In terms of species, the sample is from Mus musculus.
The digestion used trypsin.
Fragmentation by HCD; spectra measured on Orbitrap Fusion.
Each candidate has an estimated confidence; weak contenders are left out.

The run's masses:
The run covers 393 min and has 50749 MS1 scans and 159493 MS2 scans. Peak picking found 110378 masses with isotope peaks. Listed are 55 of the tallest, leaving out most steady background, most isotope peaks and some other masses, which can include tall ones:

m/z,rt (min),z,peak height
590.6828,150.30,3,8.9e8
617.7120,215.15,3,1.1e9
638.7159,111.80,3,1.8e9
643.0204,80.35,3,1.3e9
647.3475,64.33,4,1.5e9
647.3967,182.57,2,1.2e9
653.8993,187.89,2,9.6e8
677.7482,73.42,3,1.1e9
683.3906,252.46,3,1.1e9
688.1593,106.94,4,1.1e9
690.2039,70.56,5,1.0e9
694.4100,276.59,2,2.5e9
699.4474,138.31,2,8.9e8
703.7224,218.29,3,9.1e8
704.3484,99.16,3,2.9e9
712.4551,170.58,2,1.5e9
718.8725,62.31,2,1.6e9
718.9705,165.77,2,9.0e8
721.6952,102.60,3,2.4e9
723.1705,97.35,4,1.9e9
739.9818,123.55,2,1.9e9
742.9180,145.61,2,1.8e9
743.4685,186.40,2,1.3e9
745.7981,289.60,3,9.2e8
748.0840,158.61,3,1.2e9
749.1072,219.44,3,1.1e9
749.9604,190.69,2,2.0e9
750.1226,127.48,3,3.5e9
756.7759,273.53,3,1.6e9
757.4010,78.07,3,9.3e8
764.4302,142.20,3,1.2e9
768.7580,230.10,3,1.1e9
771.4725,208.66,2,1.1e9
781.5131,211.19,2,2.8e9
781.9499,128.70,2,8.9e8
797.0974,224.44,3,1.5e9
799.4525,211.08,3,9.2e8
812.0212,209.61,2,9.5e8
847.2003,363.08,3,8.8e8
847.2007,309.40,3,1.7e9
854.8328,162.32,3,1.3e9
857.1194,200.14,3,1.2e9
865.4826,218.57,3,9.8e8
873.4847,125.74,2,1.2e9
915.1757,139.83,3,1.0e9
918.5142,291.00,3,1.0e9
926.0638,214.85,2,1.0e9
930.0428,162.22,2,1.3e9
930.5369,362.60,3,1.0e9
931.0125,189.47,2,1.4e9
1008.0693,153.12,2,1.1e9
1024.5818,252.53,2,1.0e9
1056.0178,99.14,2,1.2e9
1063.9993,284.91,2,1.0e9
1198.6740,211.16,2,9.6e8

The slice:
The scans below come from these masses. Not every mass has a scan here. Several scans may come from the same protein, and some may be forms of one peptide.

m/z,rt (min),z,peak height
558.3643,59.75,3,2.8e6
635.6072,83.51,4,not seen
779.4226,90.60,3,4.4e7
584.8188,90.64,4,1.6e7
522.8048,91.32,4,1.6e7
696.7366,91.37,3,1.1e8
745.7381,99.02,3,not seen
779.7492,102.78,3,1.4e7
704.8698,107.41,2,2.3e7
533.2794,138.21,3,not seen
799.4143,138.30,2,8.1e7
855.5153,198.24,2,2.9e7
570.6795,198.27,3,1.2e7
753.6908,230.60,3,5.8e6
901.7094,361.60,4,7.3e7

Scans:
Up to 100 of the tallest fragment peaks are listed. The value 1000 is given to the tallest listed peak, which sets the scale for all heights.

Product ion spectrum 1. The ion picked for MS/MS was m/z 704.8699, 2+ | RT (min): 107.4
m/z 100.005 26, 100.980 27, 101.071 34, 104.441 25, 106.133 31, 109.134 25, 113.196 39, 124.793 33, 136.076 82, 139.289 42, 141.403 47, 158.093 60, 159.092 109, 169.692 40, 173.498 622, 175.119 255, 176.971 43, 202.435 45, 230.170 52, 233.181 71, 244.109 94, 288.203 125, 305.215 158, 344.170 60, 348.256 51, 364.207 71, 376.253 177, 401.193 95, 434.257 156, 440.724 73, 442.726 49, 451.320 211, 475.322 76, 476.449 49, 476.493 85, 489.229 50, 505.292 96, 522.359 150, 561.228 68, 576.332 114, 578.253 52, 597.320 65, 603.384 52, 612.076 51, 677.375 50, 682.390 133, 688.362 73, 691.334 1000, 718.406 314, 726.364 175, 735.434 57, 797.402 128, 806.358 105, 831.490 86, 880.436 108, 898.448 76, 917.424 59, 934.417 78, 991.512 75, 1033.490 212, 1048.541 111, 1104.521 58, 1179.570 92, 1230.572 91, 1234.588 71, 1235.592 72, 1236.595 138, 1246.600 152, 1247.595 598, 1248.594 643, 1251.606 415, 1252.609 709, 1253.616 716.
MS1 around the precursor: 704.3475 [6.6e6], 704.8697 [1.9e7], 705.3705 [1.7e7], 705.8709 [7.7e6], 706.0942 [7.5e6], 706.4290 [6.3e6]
Rank 1: (+304.21)-AVQDLC(+57.02)GWR [99%]
Fragment ions: imm Q = 101.07; y1-NH3 = 158.09; imm W = 159.09; y1 = 175.12; cleaved tag = 305.22; y2-NH3 = 344.17; a1 = 348.26; b1 = 376.25; y3-NH3 = 401.19; b2 = 475.32; y4-NH3 = 561.23; y4 = 578.25; b3 = 603.38; y5 = 691.33; b4 = 718.41; y6 = 806.36; b5 = 831.49; y7 = 934.42; b6 = 991.51; y8 = 1033.49; b7 = 1048.54

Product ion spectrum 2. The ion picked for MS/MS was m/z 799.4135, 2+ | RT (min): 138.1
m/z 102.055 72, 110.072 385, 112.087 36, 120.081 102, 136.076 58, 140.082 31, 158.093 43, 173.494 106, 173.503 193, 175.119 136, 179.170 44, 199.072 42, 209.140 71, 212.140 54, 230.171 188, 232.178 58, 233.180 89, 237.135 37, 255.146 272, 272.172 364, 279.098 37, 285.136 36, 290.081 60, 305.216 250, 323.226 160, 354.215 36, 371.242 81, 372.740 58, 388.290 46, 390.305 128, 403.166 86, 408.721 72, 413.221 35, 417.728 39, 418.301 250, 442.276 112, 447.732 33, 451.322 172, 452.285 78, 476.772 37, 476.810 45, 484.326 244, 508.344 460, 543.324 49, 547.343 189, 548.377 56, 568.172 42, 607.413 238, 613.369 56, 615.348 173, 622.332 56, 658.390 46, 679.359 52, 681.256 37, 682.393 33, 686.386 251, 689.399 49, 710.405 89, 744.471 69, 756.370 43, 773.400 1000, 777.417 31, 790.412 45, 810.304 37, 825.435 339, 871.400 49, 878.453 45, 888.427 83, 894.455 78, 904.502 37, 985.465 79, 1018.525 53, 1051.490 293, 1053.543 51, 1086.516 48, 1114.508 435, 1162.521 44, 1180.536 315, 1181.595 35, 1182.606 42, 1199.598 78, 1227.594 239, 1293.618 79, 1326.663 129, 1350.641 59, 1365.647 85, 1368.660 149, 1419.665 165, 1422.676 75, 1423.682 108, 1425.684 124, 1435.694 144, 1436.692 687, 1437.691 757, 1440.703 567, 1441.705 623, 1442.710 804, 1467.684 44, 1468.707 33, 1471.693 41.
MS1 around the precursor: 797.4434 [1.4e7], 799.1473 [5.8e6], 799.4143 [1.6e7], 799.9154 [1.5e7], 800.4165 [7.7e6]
Rank 1: (+304.21)-IEYDC(+57.02)ELVPR [99%]
Fragment ions: imm E = 102.06; imm R-NH3 = 112.09; imm Y = 136.08; y1-NH3 = 158.09; y1 = 175.12; y2-NH3 = 255.15; y2 = 272.17; cleaved tag = 305.22; y3-NH3 = 354.22; y3 = 371.24; a1 = 390.31; C(+57.02)EL internal = 403.17; b1 = 418.30; y4 = 484.33; b2 = 547.34; EYDC(+57.02) internal = 568.17; y5 = 613.37; b3 = 710.41; y6-NH3 = 756.37; y6 = 773.40; prec-H2O^2 = 790.41; b4 = 825.44; y7-NH3 = 871.40; y7 = 888.43; b5 = 985.47; y8 = 1051.49; a6 = 1086.52; b6 = 1114.51; y9-H2O = 1162.52; y9 = 1180.54; a7 = 1199.60; b7 = 1227.59; b8 = 1326.66

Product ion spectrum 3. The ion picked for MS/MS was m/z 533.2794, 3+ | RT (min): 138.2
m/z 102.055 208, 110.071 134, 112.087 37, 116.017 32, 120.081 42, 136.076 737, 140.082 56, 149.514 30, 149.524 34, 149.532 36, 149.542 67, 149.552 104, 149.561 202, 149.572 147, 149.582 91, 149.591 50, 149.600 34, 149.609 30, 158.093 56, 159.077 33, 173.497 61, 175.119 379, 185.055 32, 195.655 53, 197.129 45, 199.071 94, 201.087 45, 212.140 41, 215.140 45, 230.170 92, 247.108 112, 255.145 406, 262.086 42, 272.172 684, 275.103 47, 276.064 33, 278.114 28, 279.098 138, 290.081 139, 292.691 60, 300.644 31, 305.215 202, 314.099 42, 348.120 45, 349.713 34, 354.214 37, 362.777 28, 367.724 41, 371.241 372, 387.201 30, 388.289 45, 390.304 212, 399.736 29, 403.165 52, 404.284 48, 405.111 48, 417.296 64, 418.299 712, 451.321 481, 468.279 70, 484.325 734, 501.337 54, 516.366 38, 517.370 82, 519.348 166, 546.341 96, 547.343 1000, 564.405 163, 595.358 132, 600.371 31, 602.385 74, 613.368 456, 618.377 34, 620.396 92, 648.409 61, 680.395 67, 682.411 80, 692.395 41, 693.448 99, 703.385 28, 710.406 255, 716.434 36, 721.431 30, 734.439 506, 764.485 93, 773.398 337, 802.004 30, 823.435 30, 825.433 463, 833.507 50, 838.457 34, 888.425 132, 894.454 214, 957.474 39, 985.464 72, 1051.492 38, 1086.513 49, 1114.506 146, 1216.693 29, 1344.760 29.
Same neutral mass as scan 2, in a different charge state and at about the same time. Shared peaks include scan 2's y1, y2, y3, y4, y5, y6, y7 and y8.
Rank 1: (+304.21)-IEYDC(+57.02)ELVPR [99%]
Fragment ions: imm E = 102.06; imm R-NH3 = 112.09; imm Y = 136.08; y1-NH3 = 158.09; y1 = 175.12; VP internal = 197.13; y2-NH3 = 255.15; C(+57.02)E-CO internal = 262.09; y2 = 272.17; DC(+57.02) internal = 276.06; YD internal = 279.10; C(+57.02)E internal = 290.08; cleaved tag = 305.22; y3-NH3 = 354.21; y3 = 371.24; y6^2 = 387.20; a1 = 390.30; C(+57.02)EL internal = 403.17; DC(+57.02)E internal = 405.11; b1 = 418.30; y4 = 484.33; a2 = 519.35; b2 = 547.34; y5-H2O = 595.36; y5 = 613.37; a3 = 682.41; b3-H2O = 692.40; b3 = 710.41; y6 = 773.40; b4 = 825.43; y7 = 888.43; a5 = 957.47; b5 = 985.46; y8 = 1051.49; a6 = 1086.51; b6 = 1114.51

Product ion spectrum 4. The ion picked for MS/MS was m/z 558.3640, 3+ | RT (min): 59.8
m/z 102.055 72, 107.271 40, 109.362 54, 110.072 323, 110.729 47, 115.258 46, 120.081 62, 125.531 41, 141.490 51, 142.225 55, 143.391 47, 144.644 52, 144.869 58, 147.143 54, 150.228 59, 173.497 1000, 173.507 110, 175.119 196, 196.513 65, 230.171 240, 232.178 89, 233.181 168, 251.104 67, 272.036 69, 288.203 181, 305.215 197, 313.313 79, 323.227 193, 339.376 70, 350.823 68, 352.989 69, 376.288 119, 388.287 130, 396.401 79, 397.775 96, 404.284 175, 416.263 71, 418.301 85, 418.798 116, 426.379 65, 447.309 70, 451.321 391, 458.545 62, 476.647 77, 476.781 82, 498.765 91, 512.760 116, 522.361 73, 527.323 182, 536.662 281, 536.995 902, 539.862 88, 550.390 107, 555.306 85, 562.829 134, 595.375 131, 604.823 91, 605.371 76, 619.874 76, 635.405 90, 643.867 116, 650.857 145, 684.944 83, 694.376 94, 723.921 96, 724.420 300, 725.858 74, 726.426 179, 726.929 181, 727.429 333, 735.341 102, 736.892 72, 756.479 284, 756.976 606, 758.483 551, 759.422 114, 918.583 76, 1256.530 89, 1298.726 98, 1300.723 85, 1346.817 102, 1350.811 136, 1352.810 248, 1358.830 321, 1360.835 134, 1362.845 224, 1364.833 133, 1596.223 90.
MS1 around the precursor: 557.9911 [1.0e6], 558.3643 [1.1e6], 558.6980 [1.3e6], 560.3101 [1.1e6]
Rank 1: (+304.21)-VK(+304.21)LEGSK(+304.21) [70%]
Fragment ions: imm E = 102.06; cleaved tag = 305.22; a1 = 376.29; b1 = 404.28; b2^2 = 418.80; y1 = 451.32; b4^2 = 539.86; y3 = 595.38; y6^2 = 635.41; y4 = 724.42

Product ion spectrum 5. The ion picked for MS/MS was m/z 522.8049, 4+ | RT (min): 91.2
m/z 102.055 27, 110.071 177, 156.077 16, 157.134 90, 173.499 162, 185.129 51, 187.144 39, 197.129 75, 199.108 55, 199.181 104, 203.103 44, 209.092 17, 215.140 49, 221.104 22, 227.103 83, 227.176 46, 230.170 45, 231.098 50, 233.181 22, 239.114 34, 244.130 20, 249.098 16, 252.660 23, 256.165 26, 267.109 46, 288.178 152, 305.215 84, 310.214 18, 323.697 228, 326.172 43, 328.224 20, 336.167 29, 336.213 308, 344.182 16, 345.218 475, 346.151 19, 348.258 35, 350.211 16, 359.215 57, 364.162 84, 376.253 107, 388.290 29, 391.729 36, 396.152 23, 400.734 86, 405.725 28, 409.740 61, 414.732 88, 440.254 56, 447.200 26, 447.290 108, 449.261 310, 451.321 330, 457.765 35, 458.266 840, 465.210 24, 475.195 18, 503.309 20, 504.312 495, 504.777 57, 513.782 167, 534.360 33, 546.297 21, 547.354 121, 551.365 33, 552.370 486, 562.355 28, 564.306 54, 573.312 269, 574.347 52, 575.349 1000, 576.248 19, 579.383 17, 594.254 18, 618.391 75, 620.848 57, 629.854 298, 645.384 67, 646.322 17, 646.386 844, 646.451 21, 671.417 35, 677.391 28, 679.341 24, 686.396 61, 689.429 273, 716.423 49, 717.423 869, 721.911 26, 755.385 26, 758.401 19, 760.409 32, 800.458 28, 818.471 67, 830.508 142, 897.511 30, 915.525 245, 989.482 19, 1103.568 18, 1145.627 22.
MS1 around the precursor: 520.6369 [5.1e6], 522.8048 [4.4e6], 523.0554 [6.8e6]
Rank 1: (+304.21)-AAGAAAIITEPEHTK(+304.21) [99%]
Fragment ions: imm E = 102.06; imm H = 110.07; AI-CO internal = 157.13; AI internal = 185.13; IT-CO internal = 187.14; IT-H2O internal = 197.13; EP-CO internal = 199.11; II-CO internal = 199.18; TE-CO internal = 203.10; EP-H2O internal = 209.09; IT internal = 215.14; HT-H2O internal = 221.10; EP internal = 227.10; II internal = 227.18; TE internal = 231.10; HT internal = 239.11; EH-H2O internal = 249.10; AAI internal = 256.17; EH internal = 267.11; cleaved tag = 305.22; IIT-H2O internal = 310.21; ITE-H2O internal = 326.17; IIT internal = 328.22; y3-H2O^2 = 336.21; ITE internal = 344.18; y3^2 = 345.22; PEH-H2O internal = 346.15; a1 = 348.26; PEH internal = 364.16; b1 = 376.25; y4-H2O^2 = 400.73; y4^2 = 409.74; b2 = 447.29; y5-H2O^2 = 449.26; y1 = 451.32; y5^2 = 458.27; PEHT internal = 465.21; b3 = 504.31; y6-H2O^2 = 513.78; y2-H2O = 534.36; a4 = 547.35; y2 = 552.37; y7-H2O^2 = 564.31; y7^2 = 573.31; b4 = 575.35; a5 = 618.39; y8-H2O^2 = 620.85; y8^2 = 629.85; b5 = 646.39; y3-H2O = 671.42; y9-H2O^2 = 677.39; y9^2 = 686.40; y3 = 689.43; b6 = 717.42; y10^2 = 721.91; y4-H2O = 800.46; y4 = 818.47; b7 = 830.51; y5-H2O = 897.51; y5 = 915.53

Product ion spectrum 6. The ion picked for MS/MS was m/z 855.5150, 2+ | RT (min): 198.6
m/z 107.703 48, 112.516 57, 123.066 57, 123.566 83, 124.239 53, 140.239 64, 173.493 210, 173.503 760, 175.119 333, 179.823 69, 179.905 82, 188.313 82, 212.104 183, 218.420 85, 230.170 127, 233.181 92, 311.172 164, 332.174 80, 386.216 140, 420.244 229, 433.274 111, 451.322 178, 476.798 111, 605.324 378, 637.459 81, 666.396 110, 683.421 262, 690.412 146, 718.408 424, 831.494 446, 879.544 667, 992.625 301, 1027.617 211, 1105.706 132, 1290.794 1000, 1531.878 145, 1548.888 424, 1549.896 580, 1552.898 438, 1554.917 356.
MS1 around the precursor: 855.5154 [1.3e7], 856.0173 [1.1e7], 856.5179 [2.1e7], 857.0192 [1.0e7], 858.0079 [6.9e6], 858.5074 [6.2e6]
Rank 1: (+304.21)-DGQILPVPNVVVR [99%]
Fragment ions: y1 = 175.12; PN internal = 212.10; VPN internal = 311.17; b1 = 420.24; b3 = 605.32; y6-NH3 = 666.40; y6 = 683.42; a4 = 690.41; b4 = 718.41; b5 = 831.49; y8 = 879.54; y9 = 992.63; b7 = 1027.62; y10 = 1105.71; y12 = 1290.79

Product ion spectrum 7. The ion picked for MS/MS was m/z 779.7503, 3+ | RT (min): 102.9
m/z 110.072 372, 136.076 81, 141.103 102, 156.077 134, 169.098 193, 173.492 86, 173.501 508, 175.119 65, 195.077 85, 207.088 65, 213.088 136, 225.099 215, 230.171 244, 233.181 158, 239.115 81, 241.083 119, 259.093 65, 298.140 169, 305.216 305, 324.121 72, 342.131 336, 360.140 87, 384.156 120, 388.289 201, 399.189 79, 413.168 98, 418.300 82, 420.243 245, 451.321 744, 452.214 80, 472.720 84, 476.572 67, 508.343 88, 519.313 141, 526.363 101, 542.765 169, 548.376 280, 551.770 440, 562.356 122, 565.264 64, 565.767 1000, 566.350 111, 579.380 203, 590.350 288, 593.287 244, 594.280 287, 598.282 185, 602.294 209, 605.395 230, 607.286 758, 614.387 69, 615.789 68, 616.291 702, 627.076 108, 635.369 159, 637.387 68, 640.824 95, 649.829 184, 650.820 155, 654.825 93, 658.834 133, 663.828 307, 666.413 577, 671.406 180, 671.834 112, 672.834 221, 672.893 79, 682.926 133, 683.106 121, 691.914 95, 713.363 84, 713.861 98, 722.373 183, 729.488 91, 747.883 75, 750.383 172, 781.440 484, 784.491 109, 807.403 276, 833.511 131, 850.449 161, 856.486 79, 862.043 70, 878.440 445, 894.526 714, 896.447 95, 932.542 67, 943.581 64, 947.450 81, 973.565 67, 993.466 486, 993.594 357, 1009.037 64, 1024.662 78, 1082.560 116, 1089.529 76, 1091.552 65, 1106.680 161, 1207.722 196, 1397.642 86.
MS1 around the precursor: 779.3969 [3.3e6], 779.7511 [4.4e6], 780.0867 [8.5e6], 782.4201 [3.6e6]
Rank 1: (+304.21)-DVAC(+57.02)GAN(+0.98)HTLVLDSQK(+304.21) [99%]
Fragment ions: imm H = 110.07; HT internal = 239.12; cleaved tag = 305.22; b1 = 420.24; y1 = 451.32; b2 = 519.31; a3 = 562.36; b8^2 = 565.77; y2 = 579.38; b3 = 590.35; b9-H2O^2 = 607.29; b9^2 = 616.29; b10-H2O^2 = 663.83; y3 = 666.41; b10^2 = 672.83; y9^2 = 672.89; b11-H2O^2 = 713.36; b11-NH3^2 = 713.86; b11^2 = 722.37; b4 = 750.38; y4 = 781.44; b5 = 807.40; a6 = 850.45; b6 = 878.44; y5 = 894.53; b7 = 993.47; y6 = 993.59; y7 = 1106.68; y8 = 1207.72

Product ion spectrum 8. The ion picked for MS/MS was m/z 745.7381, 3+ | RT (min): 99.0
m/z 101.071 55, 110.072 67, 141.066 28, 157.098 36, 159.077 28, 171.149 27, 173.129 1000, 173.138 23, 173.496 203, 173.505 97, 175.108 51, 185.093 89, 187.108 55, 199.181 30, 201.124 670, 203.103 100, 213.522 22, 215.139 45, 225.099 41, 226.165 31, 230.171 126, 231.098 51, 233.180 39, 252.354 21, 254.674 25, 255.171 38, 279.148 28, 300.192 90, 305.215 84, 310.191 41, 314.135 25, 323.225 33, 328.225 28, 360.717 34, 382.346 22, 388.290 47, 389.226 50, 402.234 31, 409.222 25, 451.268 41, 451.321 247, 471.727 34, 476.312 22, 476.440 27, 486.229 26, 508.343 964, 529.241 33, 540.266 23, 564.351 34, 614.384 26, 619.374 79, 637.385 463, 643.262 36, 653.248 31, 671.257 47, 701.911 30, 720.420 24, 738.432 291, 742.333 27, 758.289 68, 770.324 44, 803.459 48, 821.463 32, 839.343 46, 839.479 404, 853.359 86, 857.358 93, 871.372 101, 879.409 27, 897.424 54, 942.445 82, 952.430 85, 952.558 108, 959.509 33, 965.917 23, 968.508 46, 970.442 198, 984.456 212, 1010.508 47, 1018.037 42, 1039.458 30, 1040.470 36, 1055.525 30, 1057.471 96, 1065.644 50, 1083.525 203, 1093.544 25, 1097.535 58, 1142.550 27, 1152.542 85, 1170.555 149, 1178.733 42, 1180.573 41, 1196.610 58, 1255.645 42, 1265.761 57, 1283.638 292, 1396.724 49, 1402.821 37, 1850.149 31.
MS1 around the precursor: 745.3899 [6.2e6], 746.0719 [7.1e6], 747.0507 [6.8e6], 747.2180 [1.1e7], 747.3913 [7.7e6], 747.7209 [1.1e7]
Rank 1: TVVSGSC(+57.02)AAHSLLITTEGK(+304.21) [99%]
Fragment ions: imm H = 110.07; a2 = 173.13; TT-CO internal = 175.11; TT-H2O internal = 185.09; VS internal = 187.11; b2 = 201.12; TT internal = 203.10; IT internal = 215.14; HS internal = 225.10; y1^2 = 226.17; TE internal = 231.10; y2^2 = 254.67; b3 = 300.19; cleaved tag = 305.22; y3-H2O^2 = 310.19; LIT internal = 328.23; y4-H2O^2 = 360.72; AHSL internal = 409.22; HSLL internal = 451.27; y1 = 451.32; y2 = 508.34; b11^2 = 529.24; y3-H2O = 619.37; y3 = 637.39; y10^2 = 701.91; y4-H2O = 720.42; y4 = 738.43; y5-H2O = 821.46; y5 = 839.48; a10 = 942.45; b10-H2O = 952.43; y6 = 952.56; y16-H2O^2 = 959.51; y16^2 = 968.51; b10 = 970.44; y17^2 = 1018.04; b11-H2O = 1039.46; b11-H2O+i = 1040.47; b11 = 1057.47; y7 = 1065.64; b12-H2O = 1152.54; b12 = 1170.56; y8 = 1178.73; a13 = 1255.65; y9 = 1265.76; b13 = 1283.64; b14 = 1396.72; y10 = 1402.82

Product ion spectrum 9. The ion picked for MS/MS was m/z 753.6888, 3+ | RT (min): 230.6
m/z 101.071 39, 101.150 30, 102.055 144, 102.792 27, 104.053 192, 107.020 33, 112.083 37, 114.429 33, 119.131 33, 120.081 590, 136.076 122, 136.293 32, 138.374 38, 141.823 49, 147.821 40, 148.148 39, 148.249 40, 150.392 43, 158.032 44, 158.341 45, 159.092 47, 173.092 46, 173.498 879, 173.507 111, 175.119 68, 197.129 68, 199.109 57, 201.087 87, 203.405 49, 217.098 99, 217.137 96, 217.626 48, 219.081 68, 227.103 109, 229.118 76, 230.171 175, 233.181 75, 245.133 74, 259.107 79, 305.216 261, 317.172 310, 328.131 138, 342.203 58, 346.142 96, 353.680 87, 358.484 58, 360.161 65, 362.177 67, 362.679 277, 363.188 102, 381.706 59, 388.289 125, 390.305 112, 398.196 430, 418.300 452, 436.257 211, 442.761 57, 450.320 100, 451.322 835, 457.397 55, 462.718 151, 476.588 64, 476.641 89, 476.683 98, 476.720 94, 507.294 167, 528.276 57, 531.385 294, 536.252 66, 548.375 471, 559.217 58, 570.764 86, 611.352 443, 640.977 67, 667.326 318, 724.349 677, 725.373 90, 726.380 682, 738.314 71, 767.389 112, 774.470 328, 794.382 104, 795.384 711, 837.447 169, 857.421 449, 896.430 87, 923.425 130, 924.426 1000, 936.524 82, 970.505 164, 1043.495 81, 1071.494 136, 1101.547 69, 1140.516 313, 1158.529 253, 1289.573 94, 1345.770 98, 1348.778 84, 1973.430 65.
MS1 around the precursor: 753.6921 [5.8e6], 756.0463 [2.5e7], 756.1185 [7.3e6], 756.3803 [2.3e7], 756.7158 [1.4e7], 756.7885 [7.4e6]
Rank 1: (+304.21)-MAC(+57.02)GAEFSMLMDC(+57.02)K(+304.21) [99%]
Fragment ions: imm E = 102.06; imm M = 104.05; imm F = 120.08; AE-CO internal = 173.09; AE internal = 201.09; ML-CO internal = 217.14; SM internal = 219.08; ML internal = 245.13; cleaved tag = 305.22; LMD internal = 360.16; b1 = 436.26; y1 = 451.32; b2 = 507.29; y2 = 611.35; b3 = 667.33; b4 = 724.35; y3 = 726.38; a5 = 767.39; b5 = 795.38; y4 = 857.42; a6 = 896.43; b6 = 924.43; y5 = 970.51; a7 = 1043.50; b7 = 1071.49; y6 = 1101.55; b8-H2O = 1140.52; b8 = 1158.53; b9 = 1289.57

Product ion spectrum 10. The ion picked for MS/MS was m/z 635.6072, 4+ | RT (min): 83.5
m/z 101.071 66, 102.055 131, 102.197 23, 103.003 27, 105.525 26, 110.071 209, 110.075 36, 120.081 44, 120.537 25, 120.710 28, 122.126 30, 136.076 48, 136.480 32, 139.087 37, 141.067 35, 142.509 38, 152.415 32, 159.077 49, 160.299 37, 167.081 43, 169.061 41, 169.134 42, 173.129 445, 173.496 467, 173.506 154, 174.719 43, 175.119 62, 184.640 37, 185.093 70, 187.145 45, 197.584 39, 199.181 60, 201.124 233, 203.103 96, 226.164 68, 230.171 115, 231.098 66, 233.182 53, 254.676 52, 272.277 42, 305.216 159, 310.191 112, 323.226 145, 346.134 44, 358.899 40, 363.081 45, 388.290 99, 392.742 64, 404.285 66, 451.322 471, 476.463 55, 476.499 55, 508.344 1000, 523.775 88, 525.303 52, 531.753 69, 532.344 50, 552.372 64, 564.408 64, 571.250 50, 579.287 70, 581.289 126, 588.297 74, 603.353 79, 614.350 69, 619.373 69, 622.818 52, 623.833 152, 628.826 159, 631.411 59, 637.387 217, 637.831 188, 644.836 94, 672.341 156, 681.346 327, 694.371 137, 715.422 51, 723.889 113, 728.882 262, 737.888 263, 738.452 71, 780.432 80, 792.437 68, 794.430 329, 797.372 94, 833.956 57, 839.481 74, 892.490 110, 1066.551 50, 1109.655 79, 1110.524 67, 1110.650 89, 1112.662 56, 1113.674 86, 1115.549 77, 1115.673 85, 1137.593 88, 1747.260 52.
Relative to scan 8, the neutral mass is about 304.21 Da heavier. Recurring here: scan 8's y1, y1^2, y2, y2^2, y3 and y5. Shifted by that mass, divided by the ion's charge: that scan's b11^2 to 681.35.
Rank 1: (+304.21)-TVVSGSC(+57.02)AAHSLLITTEGK(+304.21) [98%]
Fragment ions: imm E = 102.06; imm H = 110.07; SL-CO internal = 173.13; TT-H2O internal = 185.09; SL internal = 201.12; TT internal = 203.10; y1^2 = 226.16; TE internal = 231.10; y2^2 = 254.68; cleaved tag = 305.22; y3-H2O^2 = 310.19; y1 = 451.32; y2 = 508.34; y3-H2O = 619.37; b10-H2O^2 = 628.83; y3 = 637.39; b10^2 = 637.83; b11-H2O^2 = 672.34; b11^2 = 681.35; b12-H2O^2 = 728.88; b12^2 = 737.89; b13^2 = 794.43; y5 = 839.48; b15-H2O^2 = 892.49; b8 = 1066.55; b9 = 1137.59

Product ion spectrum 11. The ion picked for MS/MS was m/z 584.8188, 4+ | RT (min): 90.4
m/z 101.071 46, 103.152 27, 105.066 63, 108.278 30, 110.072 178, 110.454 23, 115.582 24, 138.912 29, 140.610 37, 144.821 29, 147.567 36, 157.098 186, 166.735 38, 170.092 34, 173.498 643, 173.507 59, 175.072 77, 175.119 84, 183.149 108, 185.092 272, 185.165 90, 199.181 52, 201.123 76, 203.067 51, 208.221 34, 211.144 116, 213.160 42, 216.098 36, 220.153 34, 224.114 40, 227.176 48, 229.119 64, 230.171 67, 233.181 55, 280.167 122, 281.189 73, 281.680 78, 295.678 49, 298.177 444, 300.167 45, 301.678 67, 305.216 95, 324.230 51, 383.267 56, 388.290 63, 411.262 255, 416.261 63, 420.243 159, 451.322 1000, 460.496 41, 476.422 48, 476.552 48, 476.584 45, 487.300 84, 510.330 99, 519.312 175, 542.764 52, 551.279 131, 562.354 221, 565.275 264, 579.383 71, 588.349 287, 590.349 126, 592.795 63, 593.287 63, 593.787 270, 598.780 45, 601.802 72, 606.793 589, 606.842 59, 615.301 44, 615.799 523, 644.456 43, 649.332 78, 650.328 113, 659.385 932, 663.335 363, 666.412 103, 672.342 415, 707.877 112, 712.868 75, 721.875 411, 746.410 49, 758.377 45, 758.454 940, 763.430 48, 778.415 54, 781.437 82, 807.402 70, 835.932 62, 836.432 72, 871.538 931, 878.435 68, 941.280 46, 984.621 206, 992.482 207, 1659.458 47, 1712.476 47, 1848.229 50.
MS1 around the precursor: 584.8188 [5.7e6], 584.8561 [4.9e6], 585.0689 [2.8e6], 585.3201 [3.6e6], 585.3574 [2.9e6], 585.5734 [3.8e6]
Against scan 7, the neutral mass is about 0.98 Da lighter. Shared peaks include scan 7's b2, b3, b5, b6, y1, y2, y3 and y4. Moved by the same mass, divided by the ion's charge: scan 7's b7 to 992.48, b8^2 to 565.28, b9^2 to 615.80, b10^2 to 672.34, b11^2 to 721.88.
Rank 1: (+304.21)-DVAC(+57.02)GANHTLVLDSQK(+304.21) [99%]
Fragment ions: imm Q = 101.07; imm H = 110.07; y2-NH3^2 = 281.68; cleaved tag = 305.22; b1 = 420.24; y1 = 451.32; b2 = 519.31; a3 = 562.35; b8^2 = 565.28; y2 = 579.38; b3 = 590.35; b9-H2O^2 = 606.79; b9^2 = 615.80; b10-H2O^2 = 663.34; y3 = 666.41; b10^2 = 672.34; b11-H2O^2 = 712.87; b11^2 = 721.88; y4-H2O = 763.43; b12^2 = 778.42; y4 = 781.44; b5 = 807.40; b13^2 = 835.93; b13^2+i = 836.43; b6 = 878.44; b7 = 992.48

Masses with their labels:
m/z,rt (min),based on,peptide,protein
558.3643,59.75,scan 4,(+304.21)-VK(+304.21)LEGSK(+304.21) (uncertain),"Rcc2, if the peptide is right"
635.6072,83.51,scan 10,(+304.21)-TVVSGSC(+57.02)AAHSLLITTEGK(+304.21),Rcc2
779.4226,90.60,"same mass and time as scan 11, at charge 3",(+304.21)-DVAC(+57.02)GANHTLVLDSQK(+304.21),Rcc2
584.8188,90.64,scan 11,(+304.21)-DVAC(+57.02)GANHTLVLDSQK(+304.21),Rcc2
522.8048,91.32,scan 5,(+304.21)-AAGAAAIITEPEHTK(+304.21),Rcc2
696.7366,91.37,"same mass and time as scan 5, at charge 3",(+304.21)-AAGAAAIITEPEHTK(+304.21),Rcc2
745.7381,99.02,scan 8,TVVSGSC(+57.02)AAHSLLITTEGK(+304.21),Rcc2
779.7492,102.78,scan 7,(+304.21)-DVAC(+57.02)GAN(+0.98)HTLVLDSQK(+304.21),Rcc2
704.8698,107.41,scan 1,(+304.21)-AVQDLC(+57.02)GWR,Rcc2
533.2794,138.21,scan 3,(+304.21)-IEYDC(+57.02)ELVPR,Rcc2
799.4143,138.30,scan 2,(+304.21)-IEYDC(+57.02)ELVPR,Rcc2
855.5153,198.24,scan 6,(+304.21)-DGQILPVPNVVVR,Rcc2
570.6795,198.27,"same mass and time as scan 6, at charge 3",(+304.21)-DGQILPVPNVVVR,Rcc2
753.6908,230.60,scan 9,(+304.21)-MAC(+57.02)GAEFSMLMDC(+57.02)K(+304.21),Rcc2
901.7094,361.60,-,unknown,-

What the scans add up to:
- Scans 1, 2, 3, 5, 6, 7, 8, 9, 10 and 11: 7 peptides of Protein RCC2 (Rcc2, Q8BK67). These scans cover residues 76-90, 150-168, 257-270, 299-308, 319-347 and 421-429 of its 520 residues. Scan 4 may belong here too.